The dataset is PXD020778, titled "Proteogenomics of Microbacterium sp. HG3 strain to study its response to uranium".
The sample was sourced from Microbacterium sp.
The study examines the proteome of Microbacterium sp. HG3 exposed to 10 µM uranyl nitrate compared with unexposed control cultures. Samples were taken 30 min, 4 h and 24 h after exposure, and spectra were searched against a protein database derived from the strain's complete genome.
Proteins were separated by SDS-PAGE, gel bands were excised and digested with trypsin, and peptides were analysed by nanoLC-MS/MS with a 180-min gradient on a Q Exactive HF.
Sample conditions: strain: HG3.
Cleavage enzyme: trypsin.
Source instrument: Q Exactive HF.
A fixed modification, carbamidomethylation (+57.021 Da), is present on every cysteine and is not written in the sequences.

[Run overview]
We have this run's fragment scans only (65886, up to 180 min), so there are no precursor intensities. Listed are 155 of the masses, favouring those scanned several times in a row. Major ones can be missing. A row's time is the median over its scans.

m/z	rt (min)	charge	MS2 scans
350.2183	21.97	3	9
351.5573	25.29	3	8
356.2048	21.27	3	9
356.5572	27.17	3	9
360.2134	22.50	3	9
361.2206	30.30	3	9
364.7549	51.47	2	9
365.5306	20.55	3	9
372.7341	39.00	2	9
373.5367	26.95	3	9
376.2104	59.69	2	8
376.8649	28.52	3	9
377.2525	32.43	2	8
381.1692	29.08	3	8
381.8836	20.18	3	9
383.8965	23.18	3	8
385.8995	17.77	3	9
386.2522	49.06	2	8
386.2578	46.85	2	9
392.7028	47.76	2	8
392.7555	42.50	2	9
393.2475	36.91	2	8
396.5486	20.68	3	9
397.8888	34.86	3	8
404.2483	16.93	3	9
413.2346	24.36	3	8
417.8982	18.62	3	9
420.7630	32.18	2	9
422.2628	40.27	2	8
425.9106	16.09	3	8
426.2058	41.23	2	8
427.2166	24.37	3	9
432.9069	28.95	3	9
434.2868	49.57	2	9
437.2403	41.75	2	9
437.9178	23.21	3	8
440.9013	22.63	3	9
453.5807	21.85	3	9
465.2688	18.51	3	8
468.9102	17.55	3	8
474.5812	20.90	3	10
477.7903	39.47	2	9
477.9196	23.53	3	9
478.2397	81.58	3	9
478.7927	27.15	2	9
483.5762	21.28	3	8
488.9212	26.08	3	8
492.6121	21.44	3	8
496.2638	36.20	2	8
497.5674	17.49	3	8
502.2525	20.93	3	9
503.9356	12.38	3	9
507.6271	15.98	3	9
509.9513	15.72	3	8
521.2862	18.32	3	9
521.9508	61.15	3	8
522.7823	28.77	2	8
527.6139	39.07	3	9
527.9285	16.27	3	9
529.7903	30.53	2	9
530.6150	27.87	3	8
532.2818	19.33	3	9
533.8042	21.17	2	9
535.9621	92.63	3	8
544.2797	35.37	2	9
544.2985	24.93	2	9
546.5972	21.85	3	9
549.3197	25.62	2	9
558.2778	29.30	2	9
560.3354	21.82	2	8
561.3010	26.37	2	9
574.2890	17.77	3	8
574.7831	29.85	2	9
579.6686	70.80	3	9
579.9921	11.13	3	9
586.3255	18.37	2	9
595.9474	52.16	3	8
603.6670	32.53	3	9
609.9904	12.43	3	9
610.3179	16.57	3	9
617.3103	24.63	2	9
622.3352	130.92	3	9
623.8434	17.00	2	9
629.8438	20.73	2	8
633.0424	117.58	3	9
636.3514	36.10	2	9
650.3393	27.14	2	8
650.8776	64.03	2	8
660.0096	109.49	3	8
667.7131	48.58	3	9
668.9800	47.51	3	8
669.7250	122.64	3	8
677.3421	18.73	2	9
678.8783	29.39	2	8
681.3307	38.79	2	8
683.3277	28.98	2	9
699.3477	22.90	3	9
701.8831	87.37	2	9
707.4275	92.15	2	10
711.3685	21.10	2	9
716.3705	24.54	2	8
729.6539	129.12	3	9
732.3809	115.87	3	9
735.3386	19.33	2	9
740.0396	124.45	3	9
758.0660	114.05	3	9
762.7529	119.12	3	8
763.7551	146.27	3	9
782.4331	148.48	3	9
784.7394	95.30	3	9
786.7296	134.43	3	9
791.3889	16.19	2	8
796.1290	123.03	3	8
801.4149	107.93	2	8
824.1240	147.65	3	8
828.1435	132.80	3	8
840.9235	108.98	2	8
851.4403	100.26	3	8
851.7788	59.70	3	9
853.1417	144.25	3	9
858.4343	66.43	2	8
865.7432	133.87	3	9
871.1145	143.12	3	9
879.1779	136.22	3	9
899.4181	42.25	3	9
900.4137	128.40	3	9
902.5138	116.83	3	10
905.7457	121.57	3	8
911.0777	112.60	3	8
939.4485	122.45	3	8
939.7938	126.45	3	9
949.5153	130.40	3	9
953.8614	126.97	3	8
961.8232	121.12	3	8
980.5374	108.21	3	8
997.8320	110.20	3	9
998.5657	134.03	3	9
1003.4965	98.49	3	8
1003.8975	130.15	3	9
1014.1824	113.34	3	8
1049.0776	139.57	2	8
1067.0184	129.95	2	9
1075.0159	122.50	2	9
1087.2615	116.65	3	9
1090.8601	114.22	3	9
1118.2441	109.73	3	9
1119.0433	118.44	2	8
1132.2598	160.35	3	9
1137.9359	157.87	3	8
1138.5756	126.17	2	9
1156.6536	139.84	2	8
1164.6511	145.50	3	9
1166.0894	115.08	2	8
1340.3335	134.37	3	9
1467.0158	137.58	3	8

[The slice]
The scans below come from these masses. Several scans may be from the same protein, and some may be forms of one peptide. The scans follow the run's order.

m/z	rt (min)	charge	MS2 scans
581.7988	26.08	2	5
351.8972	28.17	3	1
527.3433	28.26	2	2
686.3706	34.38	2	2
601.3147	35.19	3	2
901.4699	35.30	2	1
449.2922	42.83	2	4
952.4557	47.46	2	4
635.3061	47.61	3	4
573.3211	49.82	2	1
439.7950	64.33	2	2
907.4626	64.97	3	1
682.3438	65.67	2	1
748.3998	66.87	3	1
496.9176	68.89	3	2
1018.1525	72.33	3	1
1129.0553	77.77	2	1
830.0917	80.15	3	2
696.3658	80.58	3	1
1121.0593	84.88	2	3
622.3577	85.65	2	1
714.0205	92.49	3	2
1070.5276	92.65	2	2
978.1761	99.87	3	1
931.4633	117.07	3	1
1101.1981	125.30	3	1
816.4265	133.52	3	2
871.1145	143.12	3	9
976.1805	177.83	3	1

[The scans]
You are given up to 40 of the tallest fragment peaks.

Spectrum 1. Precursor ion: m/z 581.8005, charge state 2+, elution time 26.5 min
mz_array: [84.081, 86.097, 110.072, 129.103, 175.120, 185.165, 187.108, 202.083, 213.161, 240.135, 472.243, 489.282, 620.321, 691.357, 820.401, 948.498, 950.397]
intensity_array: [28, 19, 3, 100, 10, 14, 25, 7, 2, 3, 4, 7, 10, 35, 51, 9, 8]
Candidate sequences:
1. DVKEAMSNLR, 0.99
Identified fragments: immonium K-NH3 84.081; immonium L/I 86.097; y1 175.120; a2 187.108; internal-SN 202.083; b4 472.243; y4 489.282; y5 620.321; y6 691.357; y7 820.401; y8 948.498

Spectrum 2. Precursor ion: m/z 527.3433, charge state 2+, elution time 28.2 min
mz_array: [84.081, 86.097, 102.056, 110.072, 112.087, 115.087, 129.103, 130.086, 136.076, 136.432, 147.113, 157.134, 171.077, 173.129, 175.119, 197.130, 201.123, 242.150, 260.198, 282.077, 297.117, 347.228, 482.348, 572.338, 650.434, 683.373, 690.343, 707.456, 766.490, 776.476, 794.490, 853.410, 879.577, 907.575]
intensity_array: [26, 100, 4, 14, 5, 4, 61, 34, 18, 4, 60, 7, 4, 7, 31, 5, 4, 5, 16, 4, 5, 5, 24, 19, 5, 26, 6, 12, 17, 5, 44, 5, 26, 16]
Candidate sequences:
1. RLVIPAGSLK, 0.99
From: Xaa-Pro aminopeptidase (F6W70_05575, A0AAD3ZZT5, Microbacterium maritypicum)
Identified fragments: immonium K-NH3 84.081; immonium L/I 86.097; immonium R-NH3 112.087; y1-H2O 129.103; y1-NH3 130.086; y1 147.113; internal-SL-CO 173.129; internal-SL 201.123; y2 260.198; y3 347.228; b4 482.348; y6 572.338; b6 650.434; b7 707.456; y8-H2O 766.490; b8-H2O 776.476; b8 794.490; y9-H2O 879.577; b9 907.575

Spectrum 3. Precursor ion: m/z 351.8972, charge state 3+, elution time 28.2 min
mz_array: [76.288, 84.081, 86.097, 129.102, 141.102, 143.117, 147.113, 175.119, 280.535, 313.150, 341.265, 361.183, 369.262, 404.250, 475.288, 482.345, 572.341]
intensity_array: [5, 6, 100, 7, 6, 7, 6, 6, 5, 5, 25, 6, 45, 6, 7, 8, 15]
The same neutral mass as scan 2, in a different charge state and at about the same time. Shared peaks include that scan's b4, y1 and y6.
Candidate sequences:
1. RLVIPAGSLK, 0.99
From: Xaa-Pro aminopeptidase (F6W70_05575, A0AAD3ZZT5, Microbacterium maritypicum)
Identified fragments: immonium K-NH3 84.081; immonium L/I 86.097; y1-H2O 129.102; y1 147.113; internal-PAGS 313.150; a3 341.265; b3 369.262; y4 404.250; y5 475.288; b4 482.345; y6 572.341

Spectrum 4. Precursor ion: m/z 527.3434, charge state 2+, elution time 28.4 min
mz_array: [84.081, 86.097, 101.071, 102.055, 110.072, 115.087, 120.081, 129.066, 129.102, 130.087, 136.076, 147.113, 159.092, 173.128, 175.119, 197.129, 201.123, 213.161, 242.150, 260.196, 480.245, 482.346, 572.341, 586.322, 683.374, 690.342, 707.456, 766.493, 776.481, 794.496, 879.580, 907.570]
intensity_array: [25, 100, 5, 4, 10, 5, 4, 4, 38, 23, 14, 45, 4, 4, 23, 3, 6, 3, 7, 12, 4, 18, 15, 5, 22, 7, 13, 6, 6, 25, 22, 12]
Same precursor as scan 2 and at about the same time. Shared peaks include scan 2's b4, b7, b8, b9, y1, y2 and y6.
Candidate sequences:
1. RLVIPAGSLK, 0.90
From: Xaa-Pro aminopeptidase (F6W70_05575, A0AAD3ZZT5, Microbacterium maritypicum)
Identified fragments: immonium K-NH3 84.081; immonium L/I 86.097; internal-AG-CO 101.071; internal-AG 129.066; y1-H2O 129.102; y1-NH3 130.087; y1 147.113; internal-SL-CO 173.128; internal-SL 201.123; internal-LV 213.161; y2 260.196; b4 482.346; y6 572.341; b7 707.456; a8 766.493; b8-H2O 776.481; b8 794.496; a9 879.580; b9 907.570

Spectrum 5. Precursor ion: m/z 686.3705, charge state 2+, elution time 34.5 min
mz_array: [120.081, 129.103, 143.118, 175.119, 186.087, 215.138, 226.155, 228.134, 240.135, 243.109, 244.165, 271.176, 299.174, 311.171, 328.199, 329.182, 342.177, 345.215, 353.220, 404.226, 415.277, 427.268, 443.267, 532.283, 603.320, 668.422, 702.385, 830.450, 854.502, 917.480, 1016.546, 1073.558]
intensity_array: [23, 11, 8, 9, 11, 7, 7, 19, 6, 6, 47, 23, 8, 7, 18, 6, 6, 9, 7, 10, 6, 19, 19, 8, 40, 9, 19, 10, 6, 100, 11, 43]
Candidate sequences:
1. AGGLGVSQVAQATGR, 0.99
Identified fragments: y1 175.119; b3 186.087; internal-QV 228.134; a4 271.176; b4 299.174; y4 404.226; y5 532.283; y6 603.320; y7 702.385; y8 830.450; y9 917.480; y10 1016.546; y11 1073.558

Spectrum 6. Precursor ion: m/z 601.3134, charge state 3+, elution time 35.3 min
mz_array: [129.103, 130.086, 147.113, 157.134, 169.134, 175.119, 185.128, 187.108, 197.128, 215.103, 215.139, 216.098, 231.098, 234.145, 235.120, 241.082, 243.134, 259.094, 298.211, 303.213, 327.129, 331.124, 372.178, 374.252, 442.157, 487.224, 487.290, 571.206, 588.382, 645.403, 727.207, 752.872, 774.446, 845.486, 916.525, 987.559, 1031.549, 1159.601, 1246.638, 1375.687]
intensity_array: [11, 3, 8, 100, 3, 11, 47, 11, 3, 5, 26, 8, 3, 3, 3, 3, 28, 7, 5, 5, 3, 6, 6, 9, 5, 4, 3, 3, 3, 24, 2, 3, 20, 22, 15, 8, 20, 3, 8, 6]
Candidate sequences:
1. AIIEESQDAAEGTLARK, 0.99
Identified fragments: y1-H2O 129.103; y1-NH3 130.086; y1 147.113; a2 157.134; b2 185.128; internal-TL-H2O 197.128; internal-TL 215.139; internal-SQ 216.098; internal-EE-CO 231.098; internal-EE-H2O 241.082; internal-IE 243.134; internal-EE 259.094; b3 298.211; y2 303.213; internal-SQD 331.124; internal-IEE 372.178; y3 374.252; y5 588.382; y6 645.403; y14++ 752.872; y7 774.446; y8 845.486; y9 916.525; y10 1031.549; y11 1159.601; y12 1246.638; y13 1375.687

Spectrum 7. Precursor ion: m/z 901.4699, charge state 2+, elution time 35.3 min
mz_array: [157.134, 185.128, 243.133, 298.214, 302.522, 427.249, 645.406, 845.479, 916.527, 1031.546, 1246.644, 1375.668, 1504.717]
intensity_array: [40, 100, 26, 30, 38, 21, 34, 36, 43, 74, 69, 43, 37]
The same neutral mass as scan 6, at another charge and at about the same time. Recurring here: that scan's b2, b3, y6, y8, y9, y10, y12 and y13.
Candidate sequences:
1. AIIEESQDAAEGTLARK, 0.99
Identified fragments: a2 157.134; b2 185.128; internal-IE 243.133; b3 298.214; b4 427.249; y6 645.406; y8 845.479; y9 916.527; y10 1031.546; y12 1246.644; y13 1375.668; y14 1504.717

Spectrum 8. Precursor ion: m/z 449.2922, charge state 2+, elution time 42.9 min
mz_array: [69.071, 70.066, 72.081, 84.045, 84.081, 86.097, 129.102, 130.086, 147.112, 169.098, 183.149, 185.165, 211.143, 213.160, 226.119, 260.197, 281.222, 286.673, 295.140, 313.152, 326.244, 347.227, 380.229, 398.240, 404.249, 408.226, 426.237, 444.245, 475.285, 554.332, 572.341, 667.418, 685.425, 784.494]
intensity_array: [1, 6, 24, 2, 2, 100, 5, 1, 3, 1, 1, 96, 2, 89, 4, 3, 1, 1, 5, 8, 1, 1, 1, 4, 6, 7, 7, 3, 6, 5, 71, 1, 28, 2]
Relative to scan 3, the neutral mass is about 156.10 Da lighter. The peaks in common include scan 3's y1, y4, y5 and y6. Shifted by that mass: that scan's b3 to 213.160 (b2 here), b4 to 326.244 (b3 here).
Candidate sequences:
1. LVIPAGSLK, 0.99
From: Xaa-Pro aminopeptidase (F6W70_05575, A0AAD3ZZT5, Microbacterium maritypicum)
Identified fragments: immonium P 70.066; immonium V 72.081; immonium K-NH3 84.081; immonium L/I 86.097; y1-H2O 129.102; y1-NH3 130.086; y1 147.112; internal-PA 169.098; internal-IP-CO 183.149; a2 185.165; internal-IP 211.143; b2 213.160; internal-PAG 226.119; y2 260.197; y6++ 286.673; internal-PAGS 313.152; b3 326.244; y3 347.227; y4 404.249; internal-PAGSL 426.237; y5 475.285; y6-H2O 554.332; y6 572.341; y7-H2O 667.418; y7 685.425; y8 784.494

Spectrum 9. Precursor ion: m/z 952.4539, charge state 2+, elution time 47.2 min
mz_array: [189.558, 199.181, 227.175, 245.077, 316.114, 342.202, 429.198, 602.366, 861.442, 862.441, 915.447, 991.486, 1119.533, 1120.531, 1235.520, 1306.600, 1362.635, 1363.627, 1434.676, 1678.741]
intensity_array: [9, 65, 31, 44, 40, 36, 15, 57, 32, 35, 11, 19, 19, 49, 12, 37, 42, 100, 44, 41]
Candidate sequences:
1. LLDEAGWEEGSDGIREK, 0.90
Identified fragments: a2 199.181; b2 227.175; internal-DEA 316.114; b3 342.202; internal-LDEA 429.198; y5 602.366; y8 861.442; y10 1119.533; y12 1362.635

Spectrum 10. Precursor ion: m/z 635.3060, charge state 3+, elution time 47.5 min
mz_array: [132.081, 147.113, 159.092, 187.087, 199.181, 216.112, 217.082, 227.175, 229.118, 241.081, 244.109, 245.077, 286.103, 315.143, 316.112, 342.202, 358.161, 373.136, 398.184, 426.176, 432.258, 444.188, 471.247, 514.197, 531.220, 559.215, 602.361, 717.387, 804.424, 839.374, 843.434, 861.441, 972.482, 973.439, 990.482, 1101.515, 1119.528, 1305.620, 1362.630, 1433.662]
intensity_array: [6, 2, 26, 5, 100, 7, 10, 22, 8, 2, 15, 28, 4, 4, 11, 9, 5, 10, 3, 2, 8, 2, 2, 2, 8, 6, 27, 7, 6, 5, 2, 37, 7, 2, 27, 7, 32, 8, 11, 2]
Same neutral mass as scan 9, at another charge and at about the same time. The peaks in common include scan 9's b2, b3, y5, y8, y10 and y12.
Candidate sequences:
1. LLDEAGWEEGSDGIREK, 0.99
Identified fragments: y1 147.113; immonium W 159.092; a2 199.181; internal-GW-CO 216.112; internal-DE-CO 217.082; b2 227.175; internal-LD 229.118; internal-GW 244.109; internal-DE 245.077; internal-AGW 315.143; internal-DEA 316.112; b3 342.202; internal-LDE 358.161; internal-DEAG 373.136; y3 432.258; internal-EAGW 444.188; b4 471.247; y5 602.361; y6 717.387; y7 804.424; y15++ 839.374; y8-H2O 843.434; y8 861.441; y9-H2O 972.482; y9 990.482; y10-H2O 1101.515; y10 1119.528; y11 1305.620; y12 1362.630; y13 1433.662

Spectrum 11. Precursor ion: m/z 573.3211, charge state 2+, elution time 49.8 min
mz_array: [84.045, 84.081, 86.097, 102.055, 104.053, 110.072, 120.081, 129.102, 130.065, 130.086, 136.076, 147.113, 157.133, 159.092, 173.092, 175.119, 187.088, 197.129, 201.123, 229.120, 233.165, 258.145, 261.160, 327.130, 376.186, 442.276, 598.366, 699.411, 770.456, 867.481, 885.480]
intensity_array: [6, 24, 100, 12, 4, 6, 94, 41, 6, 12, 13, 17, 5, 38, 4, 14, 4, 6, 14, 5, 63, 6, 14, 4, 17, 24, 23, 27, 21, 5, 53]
Candidate sequences:
1. FLDATGVPVAR, 0.99
Identified fragments: immonium L/I 86.097; immonium F 120.081; internal-AT 173.092; y1 175.119; internal-VP 197.129; internal-LD-CO 201.123; internal-LD 229.120; a2 233.165; internal-TGV 258.145; b2 261.160; b3 376.186; y4 442.276; y6 598.366; y7 699.411; y8 770.456; y9-H2O 867.481; y9 885.480

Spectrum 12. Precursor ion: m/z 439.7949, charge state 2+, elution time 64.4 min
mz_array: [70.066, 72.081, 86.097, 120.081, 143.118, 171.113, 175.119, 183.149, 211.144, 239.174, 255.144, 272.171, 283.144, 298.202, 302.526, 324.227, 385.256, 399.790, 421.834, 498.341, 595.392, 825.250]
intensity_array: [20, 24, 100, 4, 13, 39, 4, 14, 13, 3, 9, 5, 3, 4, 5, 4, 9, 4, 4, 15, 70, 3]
Candidate sequences:
1. VAIPLLPR, 0.80
2. GLLPLLPR, 0.05
Identified fragments, taking the likeliest candidate: immonium P 70.066; immonium V 72.081; immonium L/I 86.097; a2 143.118; b2 171.113; y1 175.119; internal-IP-CO 183.149; internal-IP 211.144; y2-NH3 255.144; y2 272.171; y5++ 298.202; internal-IPL 324.227; y3 385.256; y4 498.341; y5 595.392

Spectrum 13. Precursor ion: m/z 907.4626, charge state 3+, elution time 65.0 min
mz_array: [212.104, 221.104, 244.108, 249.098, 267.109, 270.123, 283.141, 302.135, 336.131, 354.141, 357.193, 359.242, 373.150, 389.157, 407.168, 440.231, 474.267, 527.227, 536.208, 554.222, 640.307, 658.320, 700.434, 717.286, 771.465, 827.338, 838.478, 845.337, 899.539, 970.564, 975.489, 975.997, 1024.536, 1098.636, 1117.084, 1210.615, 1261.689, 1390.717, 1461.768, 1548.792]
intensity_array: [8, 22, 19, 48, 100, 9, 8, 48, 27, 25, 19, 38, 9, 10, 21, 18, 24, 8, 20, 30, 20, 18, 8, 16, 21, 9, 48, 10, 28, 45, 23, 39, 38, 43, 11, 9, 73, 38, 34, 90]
Candidate sequences:
1. TAEWGLLPVTAEEALDADKGGQHRR, 0.85
2. other, 0.15
From: Xaa-Pro aminopeptidase (F6W70_05575, A0AAD3ZZT5, Microbacterium maritypicum)
Identified fragments: b3 302.135; b5-H2O 527.227; b6-H2O 640.307; b6 658.320; y7 838.478; y18++ 975.489; y18++ M+1 975.997; y9 1024.536; y21++ 1117.084
Probably co-isolated: EHSAEYQAQALIDLAR (2+), giving b2 267.109; b3 354.141; y3 359.242; y4 474.267; b5 554.222; y6 700.434; b6 717.286; b7 845.337; y9 970.564; y11 1261.689; y13 1461.768; y14 1548.792

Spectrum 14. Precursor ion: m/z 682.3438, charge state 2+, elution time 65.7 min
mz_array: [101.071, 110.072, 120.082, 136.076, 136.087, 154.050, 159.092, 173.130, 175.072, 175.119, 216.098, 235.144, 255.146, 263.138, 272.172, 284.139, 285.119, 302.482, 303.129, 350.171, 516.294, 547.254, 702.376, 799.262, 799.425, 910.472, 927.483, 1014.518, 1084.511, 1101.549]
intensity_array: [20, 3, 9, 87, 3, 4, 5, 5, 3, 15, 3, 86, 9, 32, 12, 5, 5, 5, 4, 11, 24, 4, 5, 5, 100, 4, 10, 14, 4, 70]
Candidate sequences:
1. YVSSQPWPFPR, 0.99
Identified fragments: immonium Q 101.071; immonium F 120.082; immonium Y 136.076; immonium W 159.092; internal-SS 175.072; y1 175.119; internal-SQ 216.098; a2 235.144; y2-NH3 255.146; b2 263.138; y2 272.172; internal-PW 284.139; internal-SSQ-H2O 285.119; internal-SSQ 303.129; b3 350.171; y4 516.294; b5-H2O 547.254; y5 702.376; y6 799.425; y7 927.483; y8 1014.518; y9-NH3 1084.511; y9 1101.549

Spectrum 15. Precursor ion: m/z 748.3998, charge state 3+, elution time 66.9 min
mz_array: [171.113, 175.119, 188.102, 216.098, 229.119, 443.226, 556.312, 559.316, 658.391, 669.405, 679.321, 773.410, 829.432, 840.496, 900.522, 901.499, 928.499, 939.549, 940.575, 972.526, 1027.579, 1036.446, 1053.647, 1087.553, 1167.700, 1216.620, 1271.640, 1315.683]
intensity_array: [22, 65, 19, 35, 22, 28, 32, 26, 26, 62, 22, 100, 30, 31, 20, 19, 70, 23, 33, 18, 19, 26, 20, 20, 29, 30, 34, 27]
Candidate sequences:
1. RSQALICVVEDAKDVAAIER, 0.85
2. RNATLICVVEDAKDVAAIER, 0.10
From: Recombination mediator RecR (recR, A0ACD4B3I4, Microbacterium maritypicum)
Identified fragments, taking the likeliest candidate: internal-VA 171.113; y1 175.119; internal-SQ-CO 188.102; internal-SQ 216.098; internal-VE 229.119; b5 556.312; y5 559.316; y6 658.391; b6 669.405; y7 773.410; b7 829.432; y8 901.499; b8 928.499; b9 1027.579; y10 1087.553; y11 1216.620; b11 1271.640; y12 1315.683

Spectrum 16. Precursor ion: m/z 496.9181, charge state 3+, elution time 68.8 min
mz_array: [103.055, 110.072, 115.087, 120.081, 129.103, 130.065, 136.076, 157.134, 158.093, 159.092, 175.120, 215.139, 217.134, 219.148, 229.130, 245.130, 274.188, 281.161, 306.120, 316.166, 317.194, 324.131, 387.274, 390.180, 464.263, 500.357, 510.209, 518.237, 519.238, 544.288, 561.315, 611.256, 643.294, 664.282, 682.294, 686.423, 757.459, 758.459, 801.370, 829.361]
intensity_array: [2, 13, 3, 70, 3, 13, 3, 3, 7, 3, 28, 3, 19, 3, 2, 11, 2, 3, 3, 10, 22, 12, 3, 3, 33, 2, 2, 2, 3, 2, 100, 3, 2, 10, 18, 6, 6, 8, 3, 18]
Candidate sequences:
1. GEHWTAFVPFAAR, 0.99
From: Galactose-1-phosphate uridylyltransferase (galT, A0A4Y4BC72, Microbacterium maritypicum)
Identified fragments: immonium H 110.072; immonium F 120.081; y1-NH3 158.093; immonium W 159.092; y1 175.120; internal-PF-CO 217.134; y2-NH3 229.130; internal-PF 245.130; y5++ 281.161; b3-H2O 306.120; internal-PFA 316.166; y3 317.194; b3 324.131; y4 464.263; b4 510.209; y5-NH3 544.288; y5 561.315; b5 611.256; b6-H2O 664.282; b6 682.294; a7 801.370; b7 829.361
Probably co-isolated: FGGQQVLAGEIIVR (3+), giving y2 274.188; y3 387.274; b4 390.180; y4 500.357; b5 518.237; y6 686.423; y7 757.459

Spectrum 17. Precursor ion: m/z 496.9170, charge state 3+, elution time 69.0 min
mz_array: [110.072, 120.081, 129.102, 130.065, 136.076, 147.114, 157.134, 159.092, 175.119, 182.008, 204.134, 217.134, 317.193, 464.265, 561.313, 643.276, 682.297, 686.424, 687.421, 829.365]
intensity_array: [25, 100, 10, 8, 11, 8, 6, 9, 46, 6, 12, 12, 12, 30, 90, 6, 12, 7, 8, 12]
The same precursor as scan 16 and at about the same time. Recurring here: scan 16's b6, b7, y1, y3, y4 and y5.
Candidate sequences:
1. GEHWTAFVPFAAR, 0.99
From: Galactose-1-phosphate uridylyltransferase (galT, A0A4Y4BC72, Microbacterium maritypicum)
Identified fragments: immonium H 110.072; immonium F 120.081; immonium W 159.092; y1 175.119; y3 317.193; y4 464.265; y5 561.313; b6 682.297; b7 829.365

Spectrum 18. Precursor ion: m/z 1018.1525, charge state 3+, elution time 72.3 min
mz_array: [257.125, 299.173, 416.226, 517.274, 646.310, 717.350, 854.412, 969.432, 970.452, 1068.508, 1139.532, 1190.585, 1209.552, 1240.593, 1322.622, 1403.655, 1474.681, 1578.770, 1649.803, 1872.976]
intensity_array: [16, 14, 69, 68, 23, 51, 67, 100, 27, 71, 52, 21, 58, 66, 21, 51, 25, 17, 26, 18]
Candidate sequences:
1. AREWSEYSTVINAAAYTAVDHAETPSGR, 0.90
Identified fragments: internal-NAA 257.125; internal-INA 299.173; y4 416.226; y5 517.274; y6 646.310; y7 717.350; y8 854.412; y9 969.432; y10 1068.508; y11 1139.532; b10 1209.552; y12 1240.593; b11 1322.622; y13 1403.655; y14 1474.681; b14 1578.770; b15 1649.803

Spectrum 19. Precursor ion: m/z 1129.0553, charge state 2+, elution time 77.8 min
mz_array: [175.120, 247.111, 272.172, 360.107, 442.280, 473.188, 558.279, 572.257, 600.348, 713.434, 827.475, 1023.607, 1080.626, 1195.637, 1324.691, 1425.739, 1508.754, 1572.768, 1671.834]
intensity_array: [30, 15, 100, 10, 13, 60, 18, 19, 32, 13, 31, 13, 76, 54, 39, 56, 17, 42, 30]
Candidate sequences:
1. IEDDIVM(ox)TEDGPVNLSAGIPR, 0.99
From: Xaa-Pro aminopeptidase (F6W70_05575, A0AAD3ZZT5, Microbacterium maritypicum)
Identified fragments: y1 175.120; internal-VM(ox) 247.111; y2 272.172; internal-EDD 360.107; y4 442.280; b4 473.188; y6 600.348; y7 713.434; y8 827.475; y10 1023.607; y11 1080.626; y12 1195.637; y13 1324.691; y14 1425.739; y15 1572.768; y16 1671.834

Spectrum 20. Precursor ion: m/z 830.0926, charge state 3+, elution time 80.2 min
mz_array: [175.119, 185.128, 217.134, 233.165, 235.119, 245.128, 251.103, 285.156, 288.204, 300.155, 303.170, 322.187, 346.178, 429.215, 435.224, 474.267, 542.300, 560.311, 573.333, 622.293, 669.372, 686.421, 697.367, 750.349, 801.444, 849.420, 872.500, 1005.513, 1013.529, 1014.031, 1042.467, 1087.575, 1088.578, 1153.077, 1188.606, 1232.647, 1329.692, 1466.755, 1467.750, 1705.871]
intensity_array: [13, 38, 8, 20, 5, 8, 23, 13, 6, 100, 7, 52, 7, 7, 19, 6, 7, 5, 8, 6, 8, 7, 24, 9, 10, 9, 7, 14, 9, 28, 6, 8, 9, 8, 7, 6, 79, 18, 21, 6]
Candidate sequences:
1. IADYPFTTLHPNLGVVQQGDFR, 0.99
Identified fragments: y1 175.119; b2 185.128; internal-PF-CO 217.134; internal-HP 235.119; internal-PF 245.128; internal-NLG 285.156; b3 300.155; y2 322.187; internal-PFT 346.178; internal-PFTTL 560.311; y5 622.293; internal-PFTTLH 697.367; y6 750.349; y7 849.420; y9 1005.513; y18++ 1013.529; y11 1232.647; y12 1329.692; y13 1466.755; y13 M+1 1467.750
Probably co-isolated: LFPEQTDHYAVVNTADLVEAVR (3+), giving y4 474.267; y5 573.333; y6 686.421; y7 801.444; y10 1087.575

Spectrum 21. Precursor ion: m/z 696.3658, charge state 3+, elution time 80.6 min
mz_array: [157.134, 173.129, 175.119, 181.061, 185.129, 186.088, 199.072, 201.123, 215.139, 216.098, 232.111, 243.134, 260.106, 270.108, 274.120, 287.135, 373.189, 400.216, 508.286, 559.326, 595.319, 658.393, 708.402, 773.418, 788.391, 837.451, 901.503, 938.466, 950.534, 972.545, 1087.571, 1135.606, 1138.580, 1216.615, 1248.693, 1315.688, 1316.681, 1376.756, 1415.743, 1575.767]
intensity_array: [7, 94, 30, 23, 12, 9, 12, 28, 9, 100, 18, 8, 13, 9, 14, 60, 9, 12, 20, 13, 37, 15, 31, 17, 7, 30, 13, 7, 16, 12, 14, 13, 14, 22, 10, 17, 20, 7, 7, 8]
Against scan 15, this peptide measures about 156.10 Da lighter. Shared peaks include that scan's y1, y5, y6, y7, y8, y10, y11 and y12. Shifted by that mass: scan 15's b5 to 400.216 (b4 here).
Candidate sequences:
1. SQALICVVEDAKDVAAIER, 0.99
From: Recombination mediator RecR (recR, A0ACD4B3I4, Microbacterium maritypicum)
Identified fragments: internal-AL-CO 157.134; y1 175.119; internal-AL 185.129; b2-NH3 199.072; internal-IE-CO 215.139; b2 216.098; internal-CV-CO 232.111; internal-IE 243.134; internal-CV 260.106; b3-NH3 270.108; internal-IC 274.120; b3 287.135; internal-ICV 373.189; b4 400.216; y5 559.326; y6 658.393; y7 773.418; y8 901.503; y9 972.545; y10 1087.571; y11 1216.615; y12 1315.688; y12 M+1 1316.681
Probably co-isolated: SLSSVTHQLGQLELSGYLR (3+), giving b2 201.123; y4 508.286; y5 595.319; y6 708.402; y7 837.451; y8 950.534; y10 1135.606; b11 1138.580; y11 1248.693; y12 1376.756

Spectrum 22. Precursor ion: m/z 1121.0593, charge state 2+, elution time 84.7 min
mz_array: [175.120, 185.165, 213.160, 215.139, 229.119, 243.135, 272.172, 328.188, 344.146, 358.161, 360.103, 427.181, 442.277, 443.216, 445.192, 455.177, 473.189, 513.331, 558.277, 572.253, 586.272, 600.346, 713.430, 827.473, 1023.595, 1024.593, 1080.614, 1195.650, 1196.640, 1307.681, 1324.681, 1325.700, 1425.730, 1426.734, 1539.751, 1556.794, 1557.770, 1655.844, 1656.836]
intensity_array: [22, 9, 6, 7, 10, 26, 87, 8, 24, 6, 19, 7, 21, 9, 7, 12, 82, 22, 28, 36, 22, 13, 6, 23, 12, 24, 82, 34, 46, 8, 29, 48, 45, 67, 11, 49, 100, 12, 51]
Compared with scan 19, this peptide measures about 15.99 Da lighter. The peaks in common include scan 19's y6, y7, y8, y10, y11, y12, y13 and y14. Shifted by that mass: scan 19's y16 to 1655.844.
Candidate sequences:
1. IEDDIVMTEDGPVNLSAGIPR, 0.99
From: Xaa-Pro aminopeptidase (F6W70_05575, A0AAD3ZZT5, Microbacterium maritypicum)
Identified fragments: y1 175.120; internal-IV-CO 185.165; internal-IV 213.160; a2 215.139; internal-DI 229.119; b2 243.135; y2 272.172; internal-DIV 328.188; internal-DDI 344.146; b3 358.161; internal-EDD 360.103; y4 442.277; internal-DDIV 443.216; a4 445.192; b4-H2O 455.177; b4 473.189; a5 558.277; b5 586.272; y6 600.346; y7 713.430; y8 827.473; y10 1023.595; y11 1080.614; y12 1195.650; y13 1324.681; y14 1425.730; y14 M+1 1426.734; y15-NH3 1539.751; y16 1655.844

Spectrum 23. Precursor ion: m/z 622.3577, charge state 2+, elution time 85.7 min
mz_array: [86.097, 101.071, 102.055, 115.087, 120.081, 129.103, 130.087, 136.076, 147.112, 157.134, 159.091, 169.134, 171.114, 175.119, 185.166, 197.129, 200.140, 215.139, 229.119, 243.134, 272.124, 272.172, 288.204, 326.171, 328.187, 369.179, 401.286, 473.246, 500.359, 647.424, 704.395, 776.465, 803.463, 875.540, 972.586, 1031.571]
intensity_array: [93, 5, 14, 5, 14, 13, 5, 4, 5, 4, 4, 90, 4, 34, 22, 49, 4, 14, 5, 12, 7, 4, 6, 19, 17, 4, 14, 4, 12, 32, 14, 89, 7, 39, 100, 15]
Candidate sequences:
1. GDVPVEFVLIR, 0.99
From: Thioredoxin family protein (DC432_16035, A0A2T7VQR2, Microbacterium testaceum)
Identified fragments: immonium L/I 86.097; immonium E 102.055; immonium F 120.081; internal-VP-CO 169.134; y1 175.119; internal-VP 197.129; internal-VE 229.119; b3 272.124; y2 288.204; internal-PVE 326.171; b4 369.179; y3 401.286; y4 500.359; y5 647.424; y6 776.465; y7 875.540; y8 972.586

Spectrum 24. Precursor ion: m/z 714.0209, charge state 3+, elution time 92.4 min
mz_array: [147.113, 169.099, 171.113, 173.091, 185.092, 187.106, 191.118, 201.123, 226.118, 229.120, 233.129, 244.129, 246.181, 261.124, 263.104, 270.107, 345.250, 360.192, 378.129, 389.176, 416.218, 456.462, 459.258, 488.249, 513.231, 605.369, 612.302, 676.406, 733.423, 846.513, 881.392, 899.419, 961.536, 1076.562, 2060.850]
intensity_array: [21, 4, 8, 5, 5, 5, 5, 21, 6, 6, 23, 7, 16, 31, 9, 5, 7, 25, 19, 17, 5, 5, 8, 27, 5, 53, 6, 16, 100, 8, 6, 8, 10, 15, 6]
Candidate sequences:
1. AATTADVESAFDDLGAPYVVK, 0.99
Identified fragments: y1 147.113; internal-AP 169.099; internal-LG 171.113; internal-AT 173.091; internal-VE-CO 201.123; b3-H2O 226.118; internal-VE 229.120; internal-PY-CO 233.129; b3 244.129; y2 246.181; internal-PY 261.124; internal-FD 263.104; y3 345.250; internal-PYV 360.192; internal-FDD 378.129; b5 416.218; internal-PYVV 459.258; b6-H2O 513.231; y5 605.369; b7-H2O 612.302; y6 676.406; y7 733.423; y8 846.513; b10-H2O 899.419; y9 961.536; y10 1076.562

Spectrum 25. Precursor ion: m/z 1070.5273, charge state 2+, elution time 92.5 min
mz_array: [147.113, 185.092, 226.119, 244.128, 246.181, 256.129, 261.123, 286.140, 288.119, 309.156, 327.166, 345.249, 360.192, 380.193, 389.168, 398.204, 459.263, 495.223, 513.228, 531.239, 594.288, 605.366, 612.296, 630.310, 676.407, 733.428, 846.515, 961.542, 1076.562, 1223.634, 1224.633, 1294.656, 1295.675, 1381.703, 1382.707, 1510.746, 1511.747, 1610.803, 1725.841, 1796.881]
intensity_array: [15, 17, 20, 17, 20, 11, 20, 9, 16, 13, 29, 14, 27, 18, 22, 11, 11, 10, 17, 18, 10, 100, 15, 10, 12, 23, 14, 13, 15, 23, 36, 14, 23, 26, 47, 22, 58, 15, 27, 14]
The same neutral mass as scan 24, at another charge and at about the same time. Shared peaks include scan 24's y2, y3, y5, y6, y7, y8, y9 and y10.
Candidate sequences:
1. AATTADVESAFDDLGAPYVVK, 0.99
Identified fragments: y1 147.113; b3-H2O 226.119; b3 244.128; y2 246.181; internal-PY 261.123; internal-ADV 286.140; internal-TAD 288.119; b4-H2O 327.166; y3 345.249; internal-PYV 360.192; internal-TTAD 389.168; b5-H2O 398.204; internal-PYVV 459.263; b6-H2O 513.228; b6 531.239; y5 605.366; b7-H2O 612.296; b7 630.310; y6 676.407; y7 733.428; y8 846.515; y9 961.542; y10 1076.562; y11 1223.634; y12 1294.656; y13 1381.703; y14 1510.746

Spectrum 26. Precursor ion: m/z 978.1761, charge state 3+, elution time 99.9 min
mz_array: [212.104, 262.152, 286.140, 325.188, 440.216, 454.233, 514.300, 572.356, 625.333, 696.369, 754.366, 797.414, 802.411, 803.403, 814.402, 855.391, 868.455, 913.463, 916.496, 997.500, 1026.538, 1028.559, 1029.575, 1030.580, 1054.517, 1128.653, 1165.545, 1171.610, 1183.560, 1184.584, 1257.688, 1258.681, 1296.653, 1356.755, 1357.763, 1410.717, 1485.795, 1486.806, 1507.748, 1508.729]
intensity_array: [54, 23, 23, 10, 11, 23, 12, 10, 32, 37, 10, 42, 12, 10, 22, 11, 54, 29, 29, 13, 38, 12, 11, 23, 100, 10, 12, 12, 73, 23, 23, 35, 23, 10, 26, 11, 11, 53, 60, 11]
Candidate sequences:
1. LADGTVQEVILATNPNLEGEATASYLSR, 0.90
From: Recombination mediator RecR (recR, A0ACD4B3I4, Microbacterium maritypicum)
Identified fragments: internal-NP 212.104; y2 262.152; internal-PNL 325.188; b5-H2O 440.216; internal-PNLE 454.233; y5 625.333; y6 696.369; y14++ 754.366; y7 797.414; b8 814.402; y8 868.455; b9 913.463; y9 997.500; b10 1026.538; y10 1054.517; y11-H2O 1165.545; y11 1183.560; y12 1296.653; y14 1507.748

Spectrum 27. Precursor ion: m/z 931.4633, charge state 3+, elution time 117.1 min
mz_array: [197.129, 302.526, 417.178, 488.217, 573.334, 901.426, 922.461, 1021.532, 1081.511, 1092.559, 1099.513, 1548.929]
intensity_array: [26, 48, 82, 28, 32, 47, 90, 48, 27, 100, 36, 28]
Candidate sequences:
1. TFRYDFAPTPFGDALAVFSDEGIVR at M+1, 0.90
From: Methylated-DNA--[protein]-cysteine S-methyltransferase (NMQ05_13420, A0ACD4B3U2, Microbacterium maritypicum)
Identified fragments: internal-PFGD 417.178; internal-PFGDA 488.217; y5 573.334; b7 901.426; y8 922.461; y9 1021.532; b9-H2O 1081.511; y10 1092.559; b9 1099.513

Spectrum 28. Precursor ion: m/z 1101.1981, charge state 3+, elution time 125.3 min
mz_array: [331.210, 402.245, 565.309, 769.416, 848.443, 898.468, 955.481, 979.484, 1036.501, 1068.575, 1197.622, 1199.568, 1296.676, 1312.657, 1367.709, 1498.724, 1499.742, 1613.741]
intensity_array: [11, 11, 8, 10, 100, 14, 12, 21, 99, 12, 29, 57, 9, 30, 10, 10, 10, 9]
Candidate sequences:
1. GLRDDLVEGLEVAGTYDGELYGMPWYAGVR, 0.99
Identified fragments: y3 331.210; y4 402.245; y5 565.309; b7 769.416; y7 848.443; b8 898.468; b9 955.481; y8 979.484; y9 1036.501; b10 1068.575; b11 1197.622; y10 1199.568; b12 1296.676; y11 1312.657; b13 1367.709; y13 1498.724; y14 1613.741

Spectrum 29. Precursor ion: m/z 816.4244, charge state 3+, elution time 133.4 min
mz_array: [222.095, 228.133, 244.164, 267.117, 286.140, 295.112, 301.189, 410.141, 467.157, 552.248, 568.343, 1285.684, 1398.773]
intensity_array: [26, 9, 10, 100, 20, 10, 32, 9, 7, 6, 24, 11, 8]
Candidate sequences:
1. MYDGIVQELIDEFGRLPGIGPK, 0.90
From: Recombination mediator RecR (recR, A0ACD4B3I4, Microbacterium maritypicum)
Identified fragments: internal-VQ 228.133; y2 244.164; a2 267.117; internal-DGI 286.140; b2 295.112; y3 301.189; b3 410.141; b4 467.157; y6 568.343; y12 1285.684; y13 1398.773

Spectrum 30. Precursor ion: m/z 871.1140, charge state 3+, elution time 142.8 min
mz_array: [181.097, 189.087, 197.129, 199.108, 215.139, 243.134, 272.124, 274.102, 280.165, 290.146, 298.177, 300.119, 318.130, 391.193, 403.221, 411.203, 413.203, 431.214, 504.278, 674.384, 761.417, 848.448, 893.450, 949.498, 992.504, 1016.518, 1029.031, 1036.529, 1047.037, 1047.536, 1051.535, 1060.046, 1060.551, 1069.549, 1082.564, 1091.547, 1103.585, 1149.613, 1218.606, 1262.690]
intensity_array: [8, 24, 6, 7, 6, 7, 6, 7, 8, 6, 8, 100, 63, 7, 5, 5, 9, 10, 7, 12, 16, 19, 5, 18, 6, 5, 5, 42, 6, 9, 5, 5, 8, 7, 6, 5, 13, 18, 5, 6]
Candidate sequences: unassigned

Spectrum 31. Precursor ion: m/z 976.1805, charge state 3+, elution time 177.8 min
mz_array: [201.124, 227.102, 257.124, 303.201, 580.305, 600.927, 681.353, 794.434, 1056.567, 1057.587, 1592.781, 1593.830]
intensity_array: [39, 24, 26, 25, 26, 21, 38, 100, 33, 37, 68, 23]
Candidate sequences:
1. DLPESIVIVGAGAIGMEFAYVLTNYGVK, 0.60
2. other, 0.40
Identified fragments: a2 201.124; internal-PE 227.102; internal-GAGA 257.124; y3 303.201; y5 580.305; y6 681.353; y7 794.434; y9 1056.567

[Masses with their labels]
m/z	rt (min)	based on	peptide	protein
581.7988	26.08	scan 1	DVKEAMSNLR	-
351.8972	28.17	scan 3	RLVIPAGSLK	Xaa-Pro aminopeptidase (A0AAD3ZZT5)
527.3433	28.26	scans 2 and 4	RLVIPAGSLK	Xaa-Pro aminopeptidase (A0AAD3ZZT5)
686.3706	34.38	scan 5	AGGLGVSQVAQATGR	-
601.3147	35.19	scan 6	AIIEESQDAAEGTLARK	-
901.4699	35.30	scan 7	AIIEESQDAAEGTLARK	-
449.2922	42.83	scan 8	LVIPAGSLK	Xaa-Pro aminopeptidase (A0AAD3ZZT5)
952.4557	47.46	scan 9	LLDEAGWEEGSDGIREK	-
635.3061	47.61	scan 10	LLDEAGWEEGSDGIREK	-
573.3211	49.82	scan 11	FLDATGVPVAR	-
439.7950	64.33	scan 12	VAIPLLPR (uncertain)	-
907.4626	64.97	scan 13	TAEWGLLPVTAEEALDADKGGQHRR	Xaa-Pro aminopeptidase (A0AAD3ZZT5)
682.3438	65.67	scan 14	YVSSQPWPFPR	-
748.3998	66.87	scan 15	RSQALICVVEDAKDVAAIER	recR
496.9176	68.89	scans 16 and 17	GEHWTAFVPFAAR	galT
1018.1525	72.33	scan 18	AREWSEYSTVINAAAYTAVDHAETPSGR	-
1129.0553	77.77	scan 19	IEDDIVM(ox)TEDGPVNLSAGIPR	Xaa-Pro aminopeptidase (A0AAD3ZZT5)
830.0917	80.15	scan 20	IADYPFTTLHPNLGVVQQGDFR	-
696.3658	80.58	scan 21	SQALICVVEDAKDVAAIER	recR
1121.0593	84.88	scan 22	IEDDIVMTEDGPVNLSAGIPR	Xaa-Pro aminopeptidase (A0AAD3ZZT5)
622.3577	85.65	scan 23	GDVPVEFVLIR	Thioredoxin family protein (A0A2T7VQR2)
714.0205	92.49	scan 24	AATTADVESAFDDLGAPYVVK	-
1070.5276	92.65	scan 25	AATTADVESAFDDLGAPYVVK	-
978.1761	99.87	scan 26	LADGTVQEVILATNPNLEGEATASYLSR	recR
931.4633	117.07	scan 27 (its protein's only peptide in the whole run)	TFRYDFAPTPFGDALAVFSDEGIVR at M+1	Methylated-DNA--[protein]-cysteine S-methyltransferase (A0ACD4B3U2) (rests on one peptide)
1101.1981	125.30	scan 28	GLRDDLVEGLEVAGTYDGELYGMPWYAGVR	-
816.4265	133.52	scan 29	MYDGIVQELIDEFGRLPGIGPK	recR
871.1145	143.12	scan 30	unknown	-
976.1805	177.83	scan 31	DLPESIVIVGAGAIGMEFAYVLTNYGVK (uncertain)	-

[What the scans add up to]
- Scans 2, 3, 4, 8, 13, 19 and 22: 4 peptides of Xaa-Pro aminopeptidase (F6W70_05575, A0AAD3ZZT5, Microbacterium maritypicum). These scans cover residues 73-82, 353-377 and 439-459 of its 473 residues.
- Scans 15, 21, 26 and 29: 4 peptides of Recombination mediator RecR (recR, A0ACD4B3I4, Microbacterium maritypicum). These scans cover residues 1-22, 76-95 and 130-157 of its 197 residues.